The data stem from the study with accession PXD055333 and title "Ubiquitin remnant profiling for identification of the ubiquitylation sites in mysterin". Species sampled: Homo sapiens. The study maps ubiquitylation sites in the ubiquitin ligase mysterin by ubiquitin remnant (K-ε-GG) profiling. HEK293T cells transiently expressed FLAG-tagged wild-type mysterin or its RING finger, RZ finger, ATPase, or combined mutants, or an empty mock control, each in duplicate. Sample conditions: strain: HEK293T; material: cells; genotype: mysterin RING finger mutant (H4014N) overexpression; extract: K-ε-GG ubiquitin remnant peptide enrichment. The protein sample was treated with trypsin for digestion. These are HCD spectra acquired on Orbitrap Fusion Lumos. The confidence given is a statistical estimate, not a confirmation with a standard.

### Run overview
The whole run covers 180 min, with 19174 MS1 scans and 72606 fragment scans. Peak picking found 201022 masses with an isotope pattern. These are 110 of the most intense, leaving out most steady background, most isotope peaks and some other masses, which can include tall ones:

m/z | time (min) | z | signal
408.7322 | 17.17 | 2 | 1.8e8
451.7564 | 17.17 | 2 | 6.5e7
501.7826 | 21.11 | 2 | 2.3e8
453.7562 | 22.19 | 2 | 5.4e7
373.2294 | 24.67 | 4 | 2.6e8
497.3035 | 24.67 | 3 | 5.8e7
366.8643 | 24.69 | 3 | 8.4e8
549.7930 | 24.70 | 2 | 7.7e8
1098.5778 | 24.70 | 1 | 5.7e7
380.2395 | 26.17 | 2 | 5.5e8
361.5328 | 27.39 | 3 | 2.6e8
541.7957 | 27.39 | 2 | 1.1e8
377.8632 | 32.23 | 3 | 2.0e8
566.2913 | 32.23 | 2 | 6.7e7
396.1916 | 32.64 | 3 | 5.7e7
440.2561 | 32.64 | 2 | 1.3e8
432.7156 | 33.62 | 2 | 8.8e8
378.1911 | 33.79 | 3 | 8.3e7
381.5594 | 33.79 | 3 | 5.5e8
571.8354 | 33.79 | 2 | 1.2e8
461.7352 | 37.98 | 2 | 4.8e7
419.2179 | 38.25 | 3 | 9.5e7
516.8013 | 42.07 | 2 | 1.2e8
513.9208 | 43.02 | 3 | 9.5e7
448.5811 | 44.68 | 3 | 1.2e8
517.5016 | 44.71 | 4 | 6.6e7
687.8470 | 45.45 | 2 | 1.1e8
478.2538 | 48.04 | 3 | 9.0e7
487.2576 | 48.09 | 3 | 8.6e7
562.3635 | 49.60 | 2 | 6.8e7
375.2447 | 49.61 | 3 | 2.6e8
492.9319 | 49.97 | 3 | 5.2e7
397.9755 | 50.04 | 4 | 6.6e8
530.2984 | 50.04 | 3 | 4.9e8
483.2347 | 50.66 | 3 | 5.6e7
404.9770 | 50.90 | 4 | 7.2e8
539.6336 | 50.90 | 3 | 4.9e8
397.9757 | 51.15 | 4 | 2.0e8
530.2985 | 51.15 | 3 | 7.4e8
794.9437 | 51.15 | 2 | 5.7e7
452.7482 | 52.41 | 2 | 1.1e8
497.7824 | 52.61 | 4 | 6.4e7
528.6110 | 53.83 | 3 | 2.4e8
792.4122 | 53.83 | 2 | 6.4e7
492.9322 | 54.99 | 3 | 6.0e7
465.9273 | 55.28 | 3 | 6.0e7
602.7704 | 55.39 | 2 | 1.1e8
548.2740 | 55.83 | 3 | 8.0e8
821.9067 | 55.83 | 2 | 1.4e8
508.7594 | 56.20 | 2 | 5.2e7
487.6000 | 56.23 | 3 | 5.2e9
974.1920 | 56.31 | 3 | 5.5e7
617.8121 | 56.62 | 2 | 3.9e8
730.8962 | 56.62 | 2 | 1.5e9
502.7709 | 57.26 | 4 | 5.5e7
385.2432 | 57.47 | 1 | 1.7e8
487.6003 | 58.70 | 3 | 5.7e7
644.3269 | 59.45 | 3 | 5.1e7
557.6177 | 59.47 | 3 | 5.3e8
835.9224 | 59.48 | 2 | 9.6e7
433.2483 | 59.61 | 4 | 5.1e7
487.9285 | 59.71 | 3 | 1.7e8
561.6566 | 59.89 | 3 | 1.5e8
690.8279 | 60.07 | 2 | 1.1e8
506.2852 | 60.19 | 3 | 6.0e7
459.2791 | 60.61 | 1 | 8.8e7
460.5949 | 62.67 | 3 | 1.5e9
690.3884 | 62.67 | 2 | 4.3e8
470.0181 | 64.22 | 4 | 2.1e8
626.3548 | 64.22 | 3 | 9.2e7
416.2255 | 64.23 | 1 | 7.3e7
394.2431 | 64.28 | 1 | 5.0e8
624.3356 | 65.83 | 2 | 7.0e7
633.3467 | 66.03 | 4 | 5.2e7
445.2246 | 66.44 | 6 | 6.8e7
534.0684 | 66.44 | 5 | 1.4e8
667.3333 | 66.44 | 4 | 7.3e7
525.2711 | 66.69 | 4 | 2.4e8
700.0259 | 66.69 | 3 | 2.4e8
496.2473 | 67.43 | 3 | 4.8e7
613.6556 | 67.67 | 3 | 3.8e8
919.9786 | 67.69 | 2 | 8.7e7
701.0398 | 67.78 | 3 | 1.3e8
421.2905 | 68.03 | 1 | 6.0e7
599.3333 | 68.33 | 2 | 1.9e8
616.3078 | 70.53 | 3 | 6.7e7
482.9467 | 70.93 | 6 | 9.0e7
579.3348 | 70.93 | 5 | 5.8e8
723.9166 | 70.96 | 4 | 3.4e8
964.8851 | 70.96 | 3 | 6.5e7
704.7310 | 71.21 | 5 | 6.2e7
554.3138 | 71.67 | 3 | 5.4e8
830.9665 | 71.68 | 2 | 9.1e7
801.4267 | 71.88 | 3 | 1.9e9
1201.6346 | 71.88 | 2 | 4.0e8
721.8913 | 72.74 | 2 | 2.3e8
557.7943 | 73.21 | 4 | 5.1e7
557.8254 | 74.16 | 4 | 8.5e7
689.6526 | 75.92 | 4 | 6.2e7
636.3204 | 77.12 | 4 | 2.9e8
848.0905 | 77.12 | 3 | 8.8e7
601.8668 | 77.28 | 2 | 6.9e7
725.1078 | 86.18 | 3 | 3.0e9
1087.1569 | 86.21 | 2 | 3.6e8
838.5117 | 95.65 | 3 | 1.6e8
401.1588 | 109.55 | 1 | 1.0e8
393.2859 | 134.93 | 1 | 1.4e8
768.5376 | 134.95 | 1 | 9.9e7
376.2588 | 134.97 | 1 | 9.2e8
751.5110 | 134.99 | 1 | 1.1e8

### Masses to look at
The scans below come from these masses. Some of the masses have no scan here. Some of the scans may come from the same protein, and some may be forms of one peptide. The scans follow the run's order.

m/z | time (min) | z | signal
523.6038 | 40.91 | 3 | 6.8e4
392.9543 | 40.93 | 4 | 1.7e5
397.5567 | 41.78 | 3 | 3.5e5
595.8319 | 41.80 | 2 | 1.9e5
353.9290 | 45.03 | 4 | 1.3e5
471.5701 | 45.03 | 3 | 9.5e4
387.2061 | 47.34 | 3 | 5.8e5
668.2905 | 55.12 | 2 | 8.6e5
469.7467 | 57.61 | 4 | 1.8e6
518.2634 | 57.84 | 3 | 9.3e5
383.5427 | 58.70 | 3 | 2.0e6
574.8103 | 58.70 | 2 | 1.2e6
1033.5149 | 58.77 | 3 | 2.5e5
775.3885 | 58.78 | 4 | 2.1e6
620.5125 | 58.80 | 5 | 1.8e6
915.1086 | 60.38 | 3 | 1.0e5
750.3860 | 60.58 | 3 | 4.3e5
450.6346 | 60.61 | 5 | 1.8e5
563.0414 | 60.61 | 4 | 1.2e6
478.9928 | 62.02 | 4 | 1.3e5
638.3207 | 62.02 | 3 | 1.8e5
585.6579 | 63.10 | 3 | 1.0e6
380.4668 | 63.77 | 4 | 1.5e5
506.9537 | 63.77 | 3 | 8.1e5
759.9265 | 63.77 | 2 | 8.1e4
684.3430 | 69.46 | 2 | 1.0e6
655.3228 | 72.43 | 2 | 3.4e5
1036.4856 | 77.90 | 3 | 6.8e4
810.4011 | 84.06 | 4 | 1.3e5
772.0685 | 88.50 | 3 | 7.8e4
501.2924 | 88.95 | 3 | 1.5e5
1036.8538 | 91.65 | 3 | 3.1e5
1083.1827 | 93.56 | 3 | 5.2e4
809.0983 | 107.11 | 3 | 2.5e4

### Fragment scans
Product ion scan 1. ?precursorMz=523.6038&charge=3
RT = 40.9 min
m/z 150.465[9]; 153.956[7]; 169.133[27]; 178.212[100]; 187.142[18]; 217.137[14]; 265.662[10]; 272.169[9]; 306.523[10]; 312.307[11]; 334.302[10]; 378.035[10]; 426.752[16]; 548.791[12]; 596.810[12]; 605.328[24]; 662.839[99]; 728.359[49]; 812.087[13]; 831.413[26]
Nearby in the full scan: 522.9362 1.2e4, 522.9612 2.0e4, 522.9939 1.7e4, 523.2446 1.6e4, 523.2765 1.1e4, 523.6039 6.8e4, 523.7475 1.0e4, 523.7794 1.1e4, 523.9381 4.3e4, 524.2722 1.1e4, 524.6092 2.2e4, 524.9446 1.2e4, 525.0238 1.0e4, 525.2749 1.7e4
Assigned peaks: {"a2": 217.137, "y6++": 426.752, "y8++": 548.791, "y9-NH3++": 596.810, "y9++": 605.328, "y10++": 662.839, "y11++": 728.359}
Suggested sequence: LMDIEDAK(+114.04)AHRR
Certainty: 90%
Could also be: n/a

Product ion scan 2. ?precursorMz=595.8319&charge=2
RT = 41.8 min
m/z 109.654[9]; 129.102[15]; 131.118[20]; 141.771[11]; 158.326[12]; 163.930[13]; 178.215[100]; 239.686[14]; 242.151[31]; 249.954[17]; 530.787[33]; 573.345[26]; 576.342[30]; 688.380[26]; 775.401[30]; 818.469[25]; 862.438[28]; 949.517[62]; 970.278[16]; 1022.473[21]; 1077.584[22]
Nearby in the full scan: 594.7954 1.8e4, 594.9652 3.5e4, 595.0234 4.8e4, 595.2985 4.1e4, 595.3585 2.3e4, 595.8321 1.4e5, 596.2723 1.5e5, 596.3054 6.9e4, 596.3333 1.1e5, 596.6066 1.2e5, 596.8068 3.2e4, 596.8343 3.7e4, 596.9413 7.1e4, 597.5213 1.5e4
Assigned peaks: {"y1-H2O": 129.102, "b2": 242.151, "y8-NH3++": 530.787, "y5": 576.342, "y6": 818.469, "y7": 949.517, "y8": 1077.584}
Suggested sequence: IQMK(+114.04)TLTNK
Certainty: 99%
Could also be: n/a

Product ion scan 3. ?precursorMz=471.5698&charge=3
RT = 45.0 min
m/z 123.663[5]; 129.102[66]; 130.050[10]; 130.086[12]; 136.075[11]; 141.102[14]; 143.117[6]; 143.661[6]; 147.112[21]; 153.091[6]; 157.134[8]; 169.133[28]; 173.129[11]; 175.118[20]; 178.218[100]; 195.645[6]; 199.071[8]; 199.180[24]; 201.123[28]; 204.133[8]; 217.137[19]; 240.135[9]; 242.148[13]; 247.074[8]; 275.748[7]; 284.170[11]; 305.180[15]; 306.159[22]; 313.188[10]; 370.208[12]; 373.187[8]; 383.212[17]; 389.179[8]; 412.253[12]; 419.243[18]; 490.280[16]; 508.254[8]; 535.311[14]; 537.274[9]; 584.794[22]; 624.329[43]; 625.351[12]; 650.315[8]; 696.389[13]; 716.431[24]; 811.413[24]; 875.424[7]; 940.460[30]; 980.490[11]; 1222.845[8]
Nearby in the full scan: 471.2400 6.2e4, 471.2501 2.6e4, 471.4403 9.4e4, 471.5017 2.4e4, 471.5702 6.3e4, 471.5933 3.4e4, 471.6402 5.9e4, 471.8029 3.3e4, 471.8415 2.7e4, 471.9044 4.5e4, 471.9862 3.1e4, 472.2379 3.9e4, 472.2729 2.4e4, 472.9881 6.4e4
Assigned peaks: {"y1": 175.118, "a2": 217.137, "y3": 383.212, "y9++": 584.794, "y4": 625.351, "y10++": 650.315, "y5": 696.389, "y6": 811.413, "y7": 940.460}
Suggested sequence: LMDIEDAK(+114.04)AHR
Certainty: 99%
Could also be: n/a

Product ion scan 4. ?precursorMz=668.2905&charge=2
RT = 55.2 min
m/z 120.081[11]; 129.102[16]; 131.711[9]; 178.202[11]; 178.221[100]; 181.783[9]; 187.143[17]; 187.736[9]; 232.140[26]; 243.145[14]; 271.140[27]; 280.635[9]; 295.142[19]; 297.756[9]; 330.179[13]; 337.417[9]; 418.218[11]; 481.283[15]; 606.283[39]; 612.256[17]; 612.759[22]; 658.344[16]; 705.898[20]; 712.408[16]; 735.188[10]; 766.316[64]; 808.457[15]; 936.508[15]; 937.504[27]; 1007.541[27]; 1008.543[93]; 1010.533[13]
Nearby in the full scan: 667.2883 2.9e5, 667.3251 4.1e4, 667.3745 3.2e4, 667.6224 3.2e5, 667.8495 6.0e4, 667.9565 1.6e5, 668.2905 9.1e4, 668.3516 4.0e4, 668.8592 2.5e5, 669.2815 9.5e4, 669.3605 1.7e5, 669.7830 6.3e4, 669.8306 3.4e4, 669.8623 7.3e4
Assigned peaks: none
Suggested sequence: unidentified

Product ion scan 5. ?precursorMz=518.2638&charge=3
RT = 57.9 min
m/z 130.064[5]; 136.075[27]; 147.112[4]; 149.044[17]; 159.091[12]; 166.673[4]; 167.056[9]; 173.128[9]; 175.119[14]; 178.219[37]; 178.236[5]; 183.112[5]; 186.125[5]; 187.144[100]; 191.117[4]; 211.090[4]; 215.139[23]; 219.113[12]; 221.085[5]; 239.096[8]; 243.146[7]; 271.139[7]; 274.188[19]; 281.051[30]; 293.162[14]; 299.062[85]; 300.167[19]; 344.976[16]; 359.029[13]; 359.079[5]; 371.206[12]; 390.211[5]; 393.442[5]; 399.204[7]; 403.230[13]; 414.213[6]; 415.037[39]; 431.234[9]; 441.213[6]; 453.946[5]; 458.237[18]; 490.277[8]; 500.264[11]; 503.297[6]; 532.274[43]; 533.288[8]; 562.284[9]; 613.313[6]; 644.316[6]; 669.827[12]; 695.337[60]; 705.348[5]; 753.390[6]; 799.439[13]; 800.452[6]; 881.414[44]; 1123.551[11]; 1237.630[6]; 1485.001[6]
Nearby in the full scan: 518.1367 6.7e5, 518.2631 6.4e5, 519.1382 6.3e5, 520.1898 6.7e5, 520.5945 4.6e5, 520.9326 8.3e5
Assigned peaks: {"Imm-Y": 136.075, "Imm-W": 159.091, "y1": 175.119, "a2": 187.144, "b2": 215.139, "y2": 274.188, "y3": 403.230, "y6++": 441.213, "TNK(+114.04) internal": 458.237, "y4": 532.274, "y7++": 562.284, "TNK(+114.04)W internal": 644.316, "y9++": 669.827, "y5": 695.337, "y6": 881.414, "y7": 1123.551}
Suggested sequence: TLTNK(+114.04)WYEEVR
Certainty: 99%
Could also be: n/a

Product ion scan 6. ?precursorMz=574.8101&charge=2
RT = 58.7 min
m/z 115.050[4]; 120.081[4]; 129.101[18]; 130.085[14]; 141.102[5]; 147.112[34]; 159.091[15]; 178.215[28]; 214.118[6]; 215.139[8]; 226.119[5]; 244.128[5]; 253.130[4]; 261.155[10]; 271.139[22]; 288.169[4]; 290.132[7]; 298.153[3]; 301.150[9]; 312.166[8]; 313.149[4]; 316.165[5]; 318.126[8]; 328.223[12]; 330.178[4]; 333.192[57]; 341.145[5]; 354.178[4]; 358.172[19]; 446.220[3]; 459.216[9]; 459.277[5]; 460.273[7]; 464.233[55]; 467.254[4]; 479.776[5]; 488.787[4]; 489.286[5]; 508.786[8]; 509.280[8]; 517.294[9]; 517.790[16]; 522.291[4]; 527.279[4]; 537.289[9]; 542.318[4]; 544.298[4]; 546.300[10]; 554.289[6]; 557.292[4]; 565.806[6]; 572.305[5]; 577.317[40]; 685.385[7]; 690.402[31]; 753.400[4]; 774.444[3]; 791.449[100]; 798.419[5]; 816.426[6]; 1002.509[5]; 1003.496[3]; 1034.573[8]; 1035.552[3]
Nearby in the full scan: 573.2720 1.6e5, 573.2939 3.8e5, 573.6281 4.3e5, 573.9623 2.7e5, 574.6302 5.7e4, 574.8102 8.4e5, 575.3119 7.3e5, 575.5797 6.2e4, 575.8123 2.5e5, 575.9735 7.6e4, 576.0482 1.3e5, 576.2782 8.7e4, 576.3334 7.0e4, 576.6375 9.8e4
Assigned peaks: {"y1-H2O": 129.101, "y1-NH3": 130.085, "y1": 147.112, "Imm-W": 159.091, "TI internal": 215.139, "MW-CO internal": 290.132, "y2-NH3": 316.165, "MW internal": 318.126, "TII internal": 328.223, "a2": 330.178, "y2": 333.192, "b2-NH3": 341.145, "b2": 358.172, "y3-H2O": 446.220, "b3": 459.216, "y3": 464.233, "y7-NH3++": 508.786, "y7++": 517.294, "IIMW internal": 544.298, "b4-H2O": 554.289, "p-H2O++": 565.806, "b4": 572.305, "y4": 577.317, "b5": 685.385, "y5": 690.402, "y6": 791.449, "b6-H2O": 798.419, "b6": 816.426, "b7": 1002.509}
Suggested sequence: DK(+114.04)TIIMWK
Certainty: 99%
Could also be: n/a

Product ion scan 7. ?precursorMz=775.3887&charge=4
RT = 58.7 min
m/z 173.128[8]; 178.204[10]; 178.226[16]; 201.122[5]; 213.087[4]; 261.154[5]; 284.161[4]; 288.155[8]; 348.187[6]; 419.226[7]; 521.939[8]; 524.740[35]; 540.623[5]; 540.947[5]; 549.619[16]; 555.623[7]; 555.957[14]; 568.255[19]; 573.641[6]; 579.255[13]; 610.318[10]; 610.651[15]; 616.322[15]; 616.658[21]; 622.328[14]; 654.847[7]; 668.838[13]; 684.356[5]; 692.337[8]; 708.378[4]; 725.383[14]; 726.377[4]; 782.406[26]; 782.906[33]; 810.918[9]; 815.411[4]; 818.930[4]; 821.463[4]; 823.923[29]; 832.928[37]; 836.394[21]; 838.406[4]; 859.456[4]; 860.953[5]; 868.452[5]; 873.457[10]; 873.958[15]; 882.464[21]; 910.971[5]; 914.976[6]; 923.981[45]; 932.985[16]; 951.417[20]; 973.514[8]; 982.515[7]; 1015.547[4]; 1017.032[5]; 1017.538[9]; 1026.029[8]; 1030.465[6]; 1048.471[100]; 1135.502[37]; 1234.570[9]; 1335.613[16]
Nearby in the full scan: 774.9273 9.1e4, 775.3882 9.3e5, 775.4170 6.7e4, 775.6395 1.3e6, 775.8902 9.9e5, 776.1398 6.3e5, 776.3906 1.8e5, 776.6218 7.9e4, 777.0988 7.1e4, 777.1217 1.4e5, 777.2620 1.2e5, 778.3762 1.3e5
Assigned peaks: {"TV-CO internal": 173.128, "TV internal": 201.122, "PD internal": 213.087, "y3": 261.154, "VSP internal": 284.161, "TVS internal": 288.155, "y4": 348.187, "y5": 419.226, "b13+++": 521.939, "y11++": 524.740, "b14+++": 555.623, "b14+++ M+1": 555.957, "y12++": 568.255, "y6": 579.255, "b16+++": 622.328, "b11++": 668.838, "b18+++": 684.356, "y7": 692.337, "b5": 708.378, "b12++": 725.383, "b13++": 782.406, "b13++ M+1": 782.906, "b6": 821.463, "b14-H2O++": 823.923, "b14++": 832.928, "y9": 836.394, "b15-H2O++": 873.457, "b15-NH3++": 873.958, "b15++": 882.464, "b16-H2O++": 923.981, "b16++": 932.985, "y10": 951.417, "b17-H2O++": 973.514, "b17++": 982.515, "b8": 1015.547, "b18-H2O++": 1017.032, "b18-H2O++ M+1": 1017.538, "b18++": 1026.029, "y11-H2O": 1030.465, "y11": 1048.471, "y12": 1135.502, "y13": 1234.570, "y14": 1335.613}
Suggested sequence: LK(+114.04)TNHIGHTGYLNTVTVSPDGSLC(+57.02)ASGGK
Certainty: 99%
Could also be: n/a

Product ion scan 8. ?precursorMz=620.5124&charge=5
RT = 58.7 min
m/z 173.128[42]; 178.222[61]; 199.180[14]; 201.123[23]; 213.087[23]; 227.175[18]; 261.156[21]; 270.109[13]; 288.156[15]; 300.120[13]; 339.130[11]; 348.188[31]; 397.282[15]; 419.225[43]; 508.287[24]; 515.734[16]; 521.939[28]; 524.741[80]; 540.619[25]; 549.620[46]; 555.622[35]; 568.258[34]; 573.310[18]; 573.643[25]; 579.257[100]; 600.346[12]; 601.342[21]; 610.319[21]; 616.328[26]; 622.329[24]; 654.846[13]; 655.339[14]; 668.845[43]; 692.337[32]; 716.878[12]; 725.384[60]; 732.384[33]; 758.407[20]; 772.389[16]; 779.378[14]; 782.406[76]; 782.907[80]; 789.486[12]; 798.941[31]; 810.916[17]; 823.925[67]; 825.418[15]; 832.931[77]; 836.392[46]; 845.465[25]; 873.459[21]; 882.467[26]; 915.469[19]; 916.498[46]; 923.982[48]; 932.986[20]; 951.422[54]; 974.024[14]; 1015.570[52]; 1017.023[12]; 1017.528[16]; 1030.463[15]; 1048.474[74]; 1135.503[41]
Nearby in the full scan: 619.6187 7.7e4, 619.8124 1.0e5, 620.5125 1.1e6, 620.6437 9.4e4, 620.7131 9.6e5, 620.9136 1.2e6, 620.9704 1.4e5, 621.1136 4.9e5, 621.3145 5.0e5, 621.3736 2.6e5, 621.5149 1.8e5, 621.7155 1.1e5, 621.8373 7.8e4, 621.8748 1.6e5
Same neutral mass as scan 7, in a different charge state and at about the same time. Shared peaks include scan 7's y6, y7, y9, y10, y11, y11++, y12 and y12++.
Assigned peaks: {"TV-CO internal": 173.128, "TV internal": 201.123, "PD internal": 213.087, "y3": 261.156, "PDG internal": 270.109, "TVS internal": 288.156, "SPD internal": 300.120, "y4": 348.188, "y5": 419.225, "y11-H2O++": 515.734, "b13+++": 521.939, "y11++": 524.741, "b14+++": 555.622, "y12++": 568.258, "y6": 579.257, "b16+++": 622.329, "b11++": 668.845, "y7": 692.337, "b12-NH3++": 716.878, "b12++": 725.384, "y8": 779.378, "b13++": 782.406, "b13++ M+1": 782.907, "b14-H2O++": 823.925, "b14++": 832.931, "y9": 836.392, "b15-H2O++": 873.459, "b15++": 882.467, "b16-H2O++": 923.982, "b16++": 932.986, "y10": 951.422, "b18-H2O++": 1017.023, "b18-NH3++": 1017.528, "y11-H2O": 1030.463, "y11": 1048.474, "y12": 1135.503}
Suggested sequence: LK(+114.04)TNHIGHTGYLNTVTVSPDGSLC(+57.02)ASGGK
Certainty: 99%
Could also be: n/a

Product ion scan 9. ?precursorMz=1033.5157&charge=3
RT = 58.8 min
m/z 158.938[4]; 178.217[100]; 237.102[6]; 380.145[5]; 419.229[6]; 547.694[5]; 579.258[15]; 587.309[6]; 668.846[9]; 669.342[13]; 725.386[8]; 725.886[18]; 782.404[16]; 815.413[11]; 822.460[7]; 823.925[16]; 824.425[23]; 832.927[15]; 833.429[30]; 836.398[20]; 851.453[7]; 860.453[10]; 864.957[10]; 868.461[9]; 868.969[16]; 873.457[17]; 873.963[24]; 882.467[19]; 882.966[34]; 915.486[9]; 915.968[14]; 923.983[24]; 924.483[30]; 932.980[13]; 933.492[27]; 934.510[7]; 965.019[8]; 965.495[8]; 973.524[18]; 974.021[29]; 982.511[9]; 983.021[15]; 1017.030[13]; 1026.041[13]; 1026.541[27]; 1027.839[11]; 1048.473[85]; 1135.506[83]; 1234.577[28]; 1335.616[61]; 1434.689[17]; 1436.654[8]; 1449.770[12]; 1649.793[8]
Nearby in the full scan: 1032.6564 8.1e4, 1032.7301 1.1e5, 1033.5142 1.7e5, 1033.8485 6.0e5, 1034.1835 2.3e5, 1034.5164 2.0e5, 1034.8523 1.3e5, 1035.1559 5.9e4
The same neutral mass as scan 8, in a different charge state and at about the same time. Shared peaks include that scan's b14++, b15++, b16++, y5, y6, y9, y11 and y12.
Assigned peaks: {"y5": 419.229, "y6": 579.258, "b10++": 587.309, "b11++": 668.846, "b11++ M+1": 669.342, "b12++": 725.386, "b13++": 782.404, "b14-H2O++": 823.925, "b14-NH3++": 824.425, "b14++": 832.927, "y9": 836.398, "b15-H2O++": 873.457, "b15-NH3++": 873.963, "b15++": 882.467, "b15++ M+1": 882.966, "b16-H2O++": 923.983, "b16-NH3++": 924.483, "b16++": 932.980, "b17-H2O++": 973.524, "b17-NH3++": 974.021, "b17++": 982.511, "b17++ M+1": 983.021, "b18-H2O++": 1017.030, "b18++": 1026.041, "b18++ M+1": 1026.541, "p-NH3+++": 1027.839, "y11": 1048.473, "y12": 1135.506, "y13": 1234.577, "y14": 1335.616, "y15": 1434.689, "b12": 1449.770, "y17": 1649.793}
Suggested sequence: LK(+114.04)TNHIGHTGYLNTVTVSPDGSLC(+57.02)ASGGK
Certainty: 90%
Could also be: n/a

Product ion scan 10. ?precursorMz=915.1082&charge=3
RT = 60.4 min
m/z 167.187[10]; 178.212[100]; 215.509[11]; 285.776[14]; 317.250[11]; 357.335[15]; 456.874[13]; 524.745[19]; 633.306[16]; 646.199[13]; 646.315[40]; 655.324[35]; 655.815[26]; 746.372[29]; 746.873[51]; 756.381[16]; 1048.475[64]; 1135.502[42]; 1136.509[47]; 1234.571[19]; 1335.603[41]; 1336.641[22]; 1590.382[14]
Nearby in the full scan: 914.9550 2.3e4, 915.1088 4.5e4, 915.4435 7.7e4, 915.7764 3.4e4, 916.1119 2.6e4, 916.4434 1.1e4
Against scan 9, this peptide measures about 355.22 Da lighter. Shared peaks include scan 9's y11, y12, y13 and y14. Moved by the same mass, divided by the ion's charge: scan 9's b14++ to 655.324 (b12++ here).
Assigned peaks: {"y11++": 524.745, "b12-H2O++": 646.315, "b12++": 655.324, "b14-H2O++": 746.372, "b14-NH3++": 746.873, "y11": 1048.475, "y12": 1135.502, "y12 M+1": 1136.509, "y13": 1234.571, "y14": 1335.603}
Suggested sequence: TNHIGHTGYLNTVTVSPDGSLC(+57.02)ASGGK
Certainty: 60%
Could also be: n/a

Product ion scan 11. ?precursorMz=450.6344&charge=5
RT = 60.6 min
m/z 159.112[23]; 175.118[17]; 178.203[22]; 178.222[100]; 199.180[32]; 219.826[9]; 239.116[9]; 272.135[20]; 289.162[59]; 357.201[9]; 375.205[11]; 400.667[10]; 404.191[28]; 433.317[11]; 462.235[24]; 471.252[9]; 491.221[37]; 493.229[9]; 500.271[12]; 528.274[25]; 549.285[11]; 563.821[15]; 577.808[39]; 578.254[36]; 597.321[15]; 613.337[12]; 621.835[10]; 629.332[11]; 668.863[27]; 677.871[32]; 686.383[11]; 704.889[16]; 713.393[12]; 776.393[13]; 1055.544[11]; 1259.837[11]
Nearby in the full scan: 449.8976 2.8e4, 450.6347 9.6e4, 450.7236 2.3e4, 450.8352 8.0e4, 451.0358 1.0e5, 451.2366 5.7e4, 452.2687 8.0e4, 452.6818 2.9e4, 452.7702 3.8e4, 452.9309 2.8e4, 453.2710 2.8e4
Assigned peaks: {"y1": 175.118, "HT internal": 239.116, "y2-NH3": 272.135, "y2": 289.162, "y3": 404.191, "y4": 491.221, "b8++": 528.274, "b9++": 577.808, "y5": 578.254, "b5": 597.321, "b11-H2O++": 668.863, "b11++": 677.871, "y13++": 776.393, "b8": 1055.544}
Suggested sequence: RFVGHTK(+114.04)DVLSVAFSSDNR
Certainty: 99%
Could also be: n/a

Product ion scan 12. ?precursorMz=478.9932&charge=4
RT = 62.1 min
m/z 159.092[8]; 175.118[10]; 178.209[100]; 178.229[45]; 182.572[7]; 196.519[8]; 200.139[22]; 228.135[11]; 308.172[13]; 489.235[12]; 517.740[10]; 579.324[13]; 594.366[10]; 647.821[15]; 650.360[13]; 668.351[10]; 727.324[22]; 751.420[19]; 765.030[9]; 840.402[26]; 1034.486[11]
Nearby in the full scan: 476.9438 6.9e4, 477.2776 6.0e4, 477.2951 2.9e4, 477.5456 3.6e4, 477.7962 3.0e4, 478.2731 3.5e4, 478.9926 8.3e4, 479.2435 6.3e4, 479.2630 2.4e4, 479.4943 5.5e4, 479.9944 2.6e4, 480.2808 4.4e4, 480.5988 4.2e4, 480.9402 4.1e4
Assigned peaks: {"y1": 175.118, "LGH internal": 308.172, "y7++": 489.235, "y8++": 517.740, "y10++": 647.821, "y5": 727.324, "y6": 840.402, "y8": 1034.486}
Suggested sequence: KQNFTFLGHIQTC(+57.02)YR
Certainty: 90%
Could also be: n/a

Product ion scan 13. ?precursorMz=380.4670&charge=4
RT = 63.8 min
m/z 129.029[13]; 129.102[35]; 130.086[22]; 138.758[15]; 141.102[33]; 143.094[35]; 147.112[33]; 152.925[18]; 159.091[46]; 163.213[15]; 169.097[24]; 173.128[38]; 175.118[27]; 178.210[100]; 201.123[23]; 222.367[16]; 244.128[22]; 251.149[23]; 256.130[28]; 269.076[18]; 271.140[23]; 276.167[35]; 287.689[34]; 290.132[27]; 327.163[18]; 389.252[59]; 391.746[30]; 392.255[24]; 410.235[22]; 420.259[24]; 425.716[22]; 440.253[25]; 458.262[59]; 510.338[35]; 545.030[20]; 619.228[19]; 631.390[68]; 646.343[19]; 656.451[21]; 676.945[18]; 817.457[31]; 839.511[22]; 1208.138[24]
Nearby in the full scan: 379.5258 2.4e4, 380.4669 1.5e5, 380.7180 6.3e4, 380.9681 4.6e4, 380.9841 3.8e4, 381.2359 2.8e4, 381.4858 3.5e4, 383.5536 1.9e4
Assigned peaks: {"Imm-W": 159.091, "y1": 175.118, "b2": 244.128, "y2": 276.167, "y3": 389.252, "b4-H2O": 440.253, "b4": 458.262, "y4": 631.390}
Suggested sequence: DKTIIMWK(+114.04)LTR
Certainty: 99%
Could also be: n/a

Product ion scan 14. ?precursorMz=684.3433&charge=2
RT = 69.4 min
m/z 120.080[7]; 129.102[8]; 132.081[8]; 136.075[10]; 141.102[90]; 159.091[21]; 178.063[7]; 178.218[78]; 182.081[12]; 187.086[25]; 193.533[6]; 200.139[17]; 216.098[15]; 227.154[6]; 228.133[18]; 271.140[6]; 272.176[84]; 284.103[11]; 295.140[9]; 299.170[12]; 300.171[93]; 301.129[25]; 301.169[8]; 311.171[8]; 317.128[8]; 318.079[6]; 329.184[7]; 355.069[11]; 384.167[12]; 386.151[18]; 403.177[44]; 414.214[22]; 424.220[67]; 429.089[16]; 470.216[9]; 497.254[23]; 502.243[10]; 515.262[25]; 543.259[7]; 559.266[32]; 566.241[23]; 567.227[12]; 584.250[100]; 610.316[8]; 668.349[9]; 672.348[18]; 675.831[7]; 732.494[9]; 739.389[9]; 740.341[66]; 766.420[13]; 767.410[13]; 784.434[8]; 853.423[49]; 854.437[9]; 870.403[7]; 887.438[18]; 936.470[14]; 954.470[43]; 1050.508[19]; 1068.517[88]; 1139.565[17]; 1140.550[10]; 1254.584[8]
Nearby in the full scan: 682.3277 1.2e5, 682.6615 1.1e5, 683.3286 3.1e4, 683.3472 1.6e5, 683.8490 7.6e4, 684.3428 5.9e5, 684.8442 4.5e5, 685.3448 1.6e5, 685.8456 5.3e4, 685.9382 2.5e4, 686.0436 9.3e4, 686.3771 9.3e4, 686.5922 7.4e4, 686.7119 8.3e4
Assigned peaks: {"Imm-Y": 136.075, "Imm-W": 159.091, "y1": 182.081, "NT internal": 216.098, "a2": 272.176, "b2": 300.171, "WN internal": 301.129, "NTL-H2O internal": 311.171, "GVC(+57.02) internal": 317.128, "NTL internal": 329.184, "C(+57.02)K(+114.04) internal": 403.177, "b3": 414.214, "y2": 424.220, "b4-H2O": 497.254, "VC(+57.02)K(+114.04) internal": 502.243, "b4": 515.262, "GVC(+57.02)K(+114.04) internal": 559.266, "y3-H2O": 566.241, "y3-NH3": 567.227, "y3": 584.250, "p-NH3++": 675.831, "y5": 740.341, "b7-H2O": 766.420, "b7-NH3": 767.410, "b7": 784.434, "y6": 853.423, "y7-H2O": 936.470, "y7": 954.470, "y8-H2O": 1050.508, "y8": 1068.517, "y9": 1254.584}
Suggested sequence: LWNTLGVC(+57.02)K(+114.04)Y
Certainty: 99%
Could also be: n/a

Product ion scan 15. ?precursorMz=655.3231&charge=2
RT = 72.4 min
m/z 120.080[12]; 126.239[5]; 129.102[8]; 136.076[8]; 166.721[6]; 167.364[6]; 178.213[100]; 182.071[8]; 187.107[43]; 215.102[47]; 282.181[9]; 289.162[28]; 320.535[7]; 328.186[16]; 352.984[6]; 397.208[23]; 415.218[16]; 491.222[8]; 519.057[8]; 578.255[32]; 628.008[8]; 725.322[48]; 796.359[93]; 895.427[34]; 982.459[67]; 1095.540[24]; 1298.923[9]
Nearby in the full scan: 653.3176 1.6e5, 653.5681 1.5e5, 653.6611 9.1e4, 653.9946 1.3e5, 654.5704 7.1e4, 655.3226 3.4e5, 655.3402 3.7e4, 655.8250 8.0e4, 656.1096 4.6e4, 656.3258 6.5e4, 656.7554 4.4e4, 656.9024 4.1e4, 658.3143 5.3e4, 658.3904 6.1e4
Against scan 11, this peptide measures about 939.50 Da lighter. The peaks in common include that scan's y2, y4 and y5.
Assigned peaks: {"Imm-F": 120.080, "a2": 187.107, "b2": 215.102, "y2": 289.162, "b3": 328.186, "b4-H2O": 397.208, "b4": 415.218, "y4": 491.222, "y5": 578.255, "y6": 725.322, "y7": 796.359, "y8": 895.427, "y9": 982.459, "y10": 1095.540}
Suggested sequence: DVLSVAFSSDNR
Certainty: 99%
Could also be: n/a

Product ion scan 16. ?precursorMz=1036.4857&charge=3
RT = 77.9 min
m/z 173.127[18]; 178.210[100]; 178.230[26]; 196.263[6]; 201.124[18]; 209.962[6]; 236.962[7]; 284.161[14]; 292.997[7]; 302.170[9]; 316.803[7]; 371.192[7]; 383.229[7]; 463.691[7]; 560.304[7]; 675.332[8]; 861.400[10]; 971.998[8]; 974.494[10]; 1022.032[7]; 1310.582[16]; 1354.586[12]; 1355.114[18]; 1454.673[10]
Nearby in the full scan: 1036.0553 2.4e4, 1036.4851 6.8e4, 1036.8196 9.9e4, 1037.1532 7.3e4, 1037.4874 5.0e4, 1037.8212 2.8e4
Assigned peaks: {"a2": 173.127, "b2": 201.124, "b3-H2O": 284.161, "b3": 302.170, "b4-H2O": 383.229, "y5": 560.304, "y6": 675.332, "y7": 861.400, "y8": 974.494, "y24++": 1310.582}
Suggested sequence: TVTVSPDGSLC(+57.02)ASGGK(+114.04)DGQAMLWDLNEGK
Certainty: 90%
Could also be: n/a

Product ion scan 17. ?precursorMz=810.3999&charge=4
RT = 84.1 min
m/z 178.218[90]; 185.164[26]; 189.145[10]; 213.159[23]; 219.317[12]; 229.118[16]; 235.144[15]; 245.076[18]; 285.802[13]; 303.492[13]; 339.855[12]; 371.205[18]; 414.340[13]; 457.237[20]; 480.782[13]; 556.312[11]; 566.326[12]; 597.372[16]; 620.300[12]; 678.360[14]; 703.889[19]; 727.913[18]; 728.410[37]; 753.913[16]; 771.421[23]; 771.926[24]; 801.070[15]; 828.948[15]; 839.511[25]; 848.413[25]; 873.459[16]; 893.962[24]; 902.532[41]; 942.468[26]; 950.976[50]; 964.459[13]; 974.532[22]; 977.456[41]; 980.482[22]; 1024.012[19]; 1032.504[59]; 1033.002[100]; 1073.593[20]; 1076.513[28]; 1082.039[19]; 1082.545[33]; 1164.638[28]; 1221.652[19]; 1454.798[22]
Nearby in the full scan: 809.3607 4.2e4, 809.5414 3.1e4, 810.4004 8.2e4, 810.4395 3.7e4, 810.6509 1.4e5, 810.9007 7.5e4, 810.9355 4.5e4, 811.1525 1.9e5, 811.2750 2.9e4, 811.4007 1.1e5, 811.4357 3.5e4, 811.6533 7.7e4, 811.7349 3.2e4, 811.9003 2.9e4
Assigned peaks: {"a2": 185.164, "b2": 213.159, "y3": 371.205, "y5": 597.372, "b5": 620.300, "y11++": 727.913, "y12++": 771.421, "y12++ M+1": 771.926, "y13++": 828.948, "y6": 839.511, "b7": 848.413, "y15-NH3++": 942.468, "y15++": 950.976, "b8": 977.456, "y16-NH3++": 1024.012, "y16++": 1032.504, "y16++ M+1": 1033.002, "b9": 1076.513, "y17++": 1082.039, "y17++ M+1": 1082.545, "y11": 1454.798}
Suggested sequence: LVEYDIDEVVYDEDSPYQNIK(+114.04)ILHSK
Certainty: 99%
Could also be: n/a

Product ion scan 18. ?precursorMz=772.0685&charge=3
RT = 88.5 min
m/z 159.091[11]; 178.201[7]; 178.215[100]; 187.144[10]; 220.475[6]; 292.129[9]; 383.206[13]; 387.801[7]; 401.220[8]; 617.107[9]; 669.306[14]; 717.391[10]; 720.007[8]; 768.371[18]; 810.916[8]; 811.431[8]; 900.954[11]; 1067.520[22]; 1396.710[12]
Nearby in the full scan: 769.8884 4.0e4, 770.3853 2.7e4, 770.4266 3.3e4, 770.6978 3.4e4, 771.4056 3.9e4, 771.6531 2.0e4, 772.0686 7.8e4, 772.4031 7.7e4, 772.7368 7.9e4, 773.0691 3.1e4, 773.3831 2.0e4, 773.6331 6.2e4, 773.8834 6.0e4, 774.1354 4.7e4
Assigned peaks: {"Imm-W": 159.091, "a2": 187.144, "YQ internal": 292.129, "b3-H2O": 383.206, "b3": 401.220, "y5": 669.306, "y6": 768.371, "y13-NH3++": 810.916, "y14++": 900.954, "y9": 1067.520, "y11": 1396.710}
Suggested sequence: LTWLYQLSK(+114.04)GELVTNC(+57.02)FK
Certainty: 90%
Could also be: n/a

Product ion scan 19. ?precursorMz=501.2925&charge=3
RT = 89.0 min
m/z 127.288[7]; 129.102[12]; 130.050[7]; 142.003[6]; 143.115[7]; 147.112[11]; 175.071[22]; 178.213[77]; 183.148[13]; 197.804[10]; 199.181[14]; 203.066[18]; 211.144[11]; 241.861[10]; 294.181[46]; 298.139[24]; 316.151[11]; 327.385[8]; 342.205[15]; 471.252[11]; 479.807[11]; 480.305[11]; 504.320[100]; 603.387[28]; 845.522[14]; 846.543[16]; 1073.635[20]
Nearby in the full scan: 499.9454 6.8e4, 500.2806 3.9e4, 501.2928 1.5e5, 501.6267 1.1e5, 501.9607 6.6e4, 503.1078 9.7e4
Assigned peaks: {"y1-H2O": 129.102, "y1": 147.112, "a2": 175.071, "PI-CO internal": 183.148, "b2": 203.066, "PI internal": 211.144, "y2": 294.181, "b3-H2O": 298.139, "b3": 316.151, "y7++": 479.807, "y7++ M+1": 480.305, "y4": 504.320, "y5": 603.387, "y6": 845.522, "y8": 1073.635}
Suggested sequence: DSILDIK(+114.04)VPIFK
Certainty: 99%
Could also be: n/a

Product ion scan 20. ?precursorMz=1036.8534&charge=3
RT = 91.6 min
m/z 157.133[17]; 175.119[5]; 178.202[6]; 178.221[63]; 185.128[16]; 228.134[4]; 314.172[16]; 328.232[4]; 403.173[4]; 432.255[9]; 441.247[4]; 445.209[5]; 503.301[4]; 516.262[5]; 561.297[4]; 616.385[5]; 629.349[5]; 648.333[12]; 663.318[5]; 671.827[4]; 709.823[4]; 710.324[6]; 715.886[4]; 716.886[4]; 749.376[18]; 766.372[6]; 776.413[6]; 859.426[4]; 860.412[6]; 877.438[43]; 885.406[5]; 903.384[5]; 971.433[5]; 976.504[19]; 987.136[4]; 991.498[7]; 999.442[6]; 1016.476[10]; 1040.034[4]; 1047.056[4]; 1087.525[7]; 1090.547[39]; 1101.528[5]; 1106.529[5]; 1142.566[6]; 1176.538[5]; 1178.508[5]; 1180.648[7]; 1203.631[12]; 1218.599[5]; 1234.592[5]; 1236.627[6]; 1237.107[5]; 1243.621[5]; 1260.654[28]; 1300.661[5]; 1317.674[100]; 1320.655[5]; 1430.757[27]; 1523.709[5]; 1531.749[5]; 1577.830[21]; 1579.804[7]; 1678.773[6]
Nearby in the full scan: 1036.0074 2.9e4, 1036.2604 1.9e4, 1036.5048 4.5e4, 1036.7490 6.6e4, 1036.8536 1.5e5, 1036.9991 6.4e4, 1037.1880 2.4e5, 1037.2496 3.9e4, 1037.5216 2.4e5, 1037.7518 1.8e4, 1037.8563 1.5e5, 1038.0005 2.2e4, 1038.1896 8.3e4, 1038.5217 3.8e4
Assigned peaks: {"y8": 1180.648, "y18++": 1203.631, "y19++": 1260.654, "y21++": 1317.674, "b13": 1531.749}
Suggested sequence: LLSC(+57.02)GGNWYRPLNSHATLLDKYWTK(+114.04) picked at isotope +1
Certainty: 30%
Could also be: LLSC(+57.02)GGNWYRPLNSHATLLDK(+114.04)YWTK picked at isotope +1 [25%]

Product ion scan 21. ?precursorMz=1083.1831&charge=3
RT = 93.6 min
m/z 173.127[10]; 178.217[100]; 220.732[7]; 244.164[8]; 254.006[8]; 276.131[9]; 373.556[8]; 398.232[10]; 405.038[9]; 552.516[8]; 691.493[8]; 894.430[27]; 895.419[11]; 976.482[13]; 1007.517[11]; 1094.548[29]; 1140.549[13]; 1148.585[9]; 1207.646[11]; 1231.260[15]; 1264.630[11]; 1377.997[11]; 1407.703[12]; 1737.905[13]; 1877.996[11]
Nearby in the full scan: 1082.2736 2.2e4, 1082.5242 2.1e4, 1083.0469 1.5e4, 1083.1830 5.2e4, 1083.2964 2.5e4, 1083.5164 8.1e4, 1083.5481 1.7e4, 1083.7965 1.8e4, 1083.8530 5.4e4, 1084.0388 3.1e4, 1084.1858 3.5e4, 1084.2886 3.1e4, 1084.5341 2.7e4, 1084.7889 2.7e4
Assigned peaks: {"y7": 894.430, "y8": 1007.517, "y9": 1094.548, "y10": 1207.646, "y12": 1407.703}
Suggested sequence: QDGK(+114.04)YFTQGNC(+57.02)VNLTEALSLYEEQLGR
Certainty: 60%
Could also be: n/a

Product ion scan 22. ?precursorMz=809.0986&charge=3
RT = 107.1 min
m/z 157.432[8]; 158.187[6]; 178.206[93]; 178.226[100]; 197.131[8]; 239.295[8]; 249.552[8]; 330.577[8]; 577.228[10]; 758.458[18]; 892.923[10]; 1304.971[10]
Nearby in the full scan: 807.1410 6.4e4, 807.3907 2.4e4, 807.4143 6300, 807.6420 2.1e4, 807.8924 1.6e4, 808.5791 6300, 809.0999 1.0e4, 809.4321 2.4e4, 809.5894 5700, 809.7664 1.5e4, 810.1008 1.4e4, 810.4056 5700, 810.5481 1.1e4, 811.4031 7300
Assigned peaks: {"b5": 577.228, "y6": 758.458}
Suggested sequence: MTENTLLFAFVEGTLAQAVK(+114.04)K
Certainty: 55%
Could also be: MTENTLLFAFVEGTLAQAVKK(+114.04) [5%]

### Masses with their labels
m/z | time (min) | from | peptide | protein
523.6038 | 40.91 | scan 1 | LMDIEDAK(+114.04)AHRR | SLC9A8
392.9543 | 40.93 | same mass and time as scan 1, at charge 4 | LMDIEDAK(+114.04)AHRR | SLC9A8
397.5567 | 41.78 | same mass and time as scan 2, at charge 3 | IQMK(+114.04)TLTNK | SLC9A8
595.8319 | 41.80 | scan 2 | IQMK(+114.04)TLTNK | SLC9A8
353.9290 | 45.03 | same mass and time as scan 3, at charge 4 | LMDIEDAK(+114.04)AHR | SLC9A8
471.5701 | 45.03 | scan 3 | LMDIEDAK(+114.04)AHR | SLC9A8
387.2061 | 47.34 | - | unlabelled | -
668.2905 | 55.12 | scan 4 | unlabelled | -
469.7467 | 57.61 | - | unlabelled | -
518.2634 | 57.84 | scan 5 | TLTNK(+114.04)WYEEVR | SLC9A8
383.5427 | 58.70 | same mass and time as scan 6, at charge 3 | DK(+114.04)TIIMWK | RACK1
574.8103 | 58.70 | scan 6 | DK(+114.04)TIIMWK | RACK1
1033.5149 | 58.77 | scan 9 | LK(+114.04)TNHIGHTGYLNTVTVSPDGSLC(+57.02)ASGGK | RACK1
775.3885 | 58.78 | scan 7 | LK(+114.04)TNHIGHTGYLNTVTVSPDGSLC(+57.02)ASGGK | RACK1
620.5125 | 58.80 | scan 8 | LK(+114.04)TNHIGHTGYLNTVTVSPDGSLC(+57.02)ASGGK | RACK1
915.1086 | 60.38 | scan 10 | TNHIGHTGYLNTVTVSPDGSLC(+57.02)ASGGK (uncertain) | RACK1, if the peptide is right
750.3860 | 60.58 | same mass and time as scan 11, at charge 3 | RFVGHTK(+114.04)DVLSVAFSSDNR | RACK1
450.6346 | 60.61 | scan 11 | RFVGHTK(+114.04)DVLSVAFSSDNR | RACK1
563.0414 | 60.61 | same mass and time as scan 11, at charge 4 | RFVGHTK(+114.04)DVLSVAFSSDNR | RACK1
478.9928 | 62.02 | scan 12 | KQNFTFLGHIQTC(+57.02)YR | MDN1
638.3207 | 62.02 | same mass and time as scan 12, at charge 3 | KQNFTFLGHIQTC(+57.02)YR | MDN1
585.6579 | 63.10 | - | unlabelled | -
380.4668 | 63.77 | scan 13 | DKTIIMWK(+114.04)LTR | RACK1
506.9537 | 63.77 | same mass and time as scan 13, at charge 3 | DKTIIMWK(+114.04)LTR | RACK1
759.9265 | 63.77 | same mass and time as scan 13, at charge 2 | DKTIIMWK(+114.04)LTR | RACK1
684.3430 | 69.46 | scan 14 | LWNTLGVC(+57.02)K(+114.04)Y | RACK1
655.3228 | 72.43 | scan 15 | DVLSVAFSSDNR | RACK1
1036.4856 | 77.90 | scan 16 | TVTVSPDGSLC(+57.02)ASGGK(+114.04)DGQAMLWDLNEGK | RACK1
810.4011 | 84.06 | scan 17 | LVEYDIDEVVYDEDSPYQNIK(+114.04)ILHSK | SMS
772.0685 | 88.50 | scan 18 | LTWLYQLSK(+114.04)GELVTNC(+57.02)FK | CUL1
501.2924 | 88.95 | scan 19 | DSILDIK(+114.04)VPIFK | MDN1
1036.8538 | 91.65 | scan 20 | LLSC(+57.02)GGNWYRPLNSHATLLDKYWTK(+114.04) picked at isotope +1 (only a guess) | MDN1, if the peptide is right
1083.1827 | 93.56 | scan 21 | QDGK(+114.04)YFTQGNC(+57.02)VNLTEALSLYEEQLGR (uncertain) | SMS, if the peptide is right
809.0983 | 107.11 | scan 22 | MTENTLLFAFVEGTLAQAVK(+114.04)K (uncertain) | MDN1, if the peptide is right

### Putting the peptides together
- Scans 1, 2, 3 and 5: 4 peptides of Sodium/hydrogen exchanger 8 (SLC9A8, Q9Y2E8). These scans cover residues 473-484 and 553-567 of its 581 residues.
- Scans 6, 7, 8, 9, 11, 13, 14, 15 and 16: 7 peptides of Small ribosomal subunit protein RACK1 (RACK1, P63244). These scans cover residues 37-47, 100-118, 131-140 and 184-225 of its 317 residues. Scan 10 may belong here too.
- Scans 12 and 19: 2 peptides of Midasin (MDN1, Q9NU22). These scans cover residues 743-757 and 5535-5546 of its 5596 residues. Scans 20 and 22 may belong here too.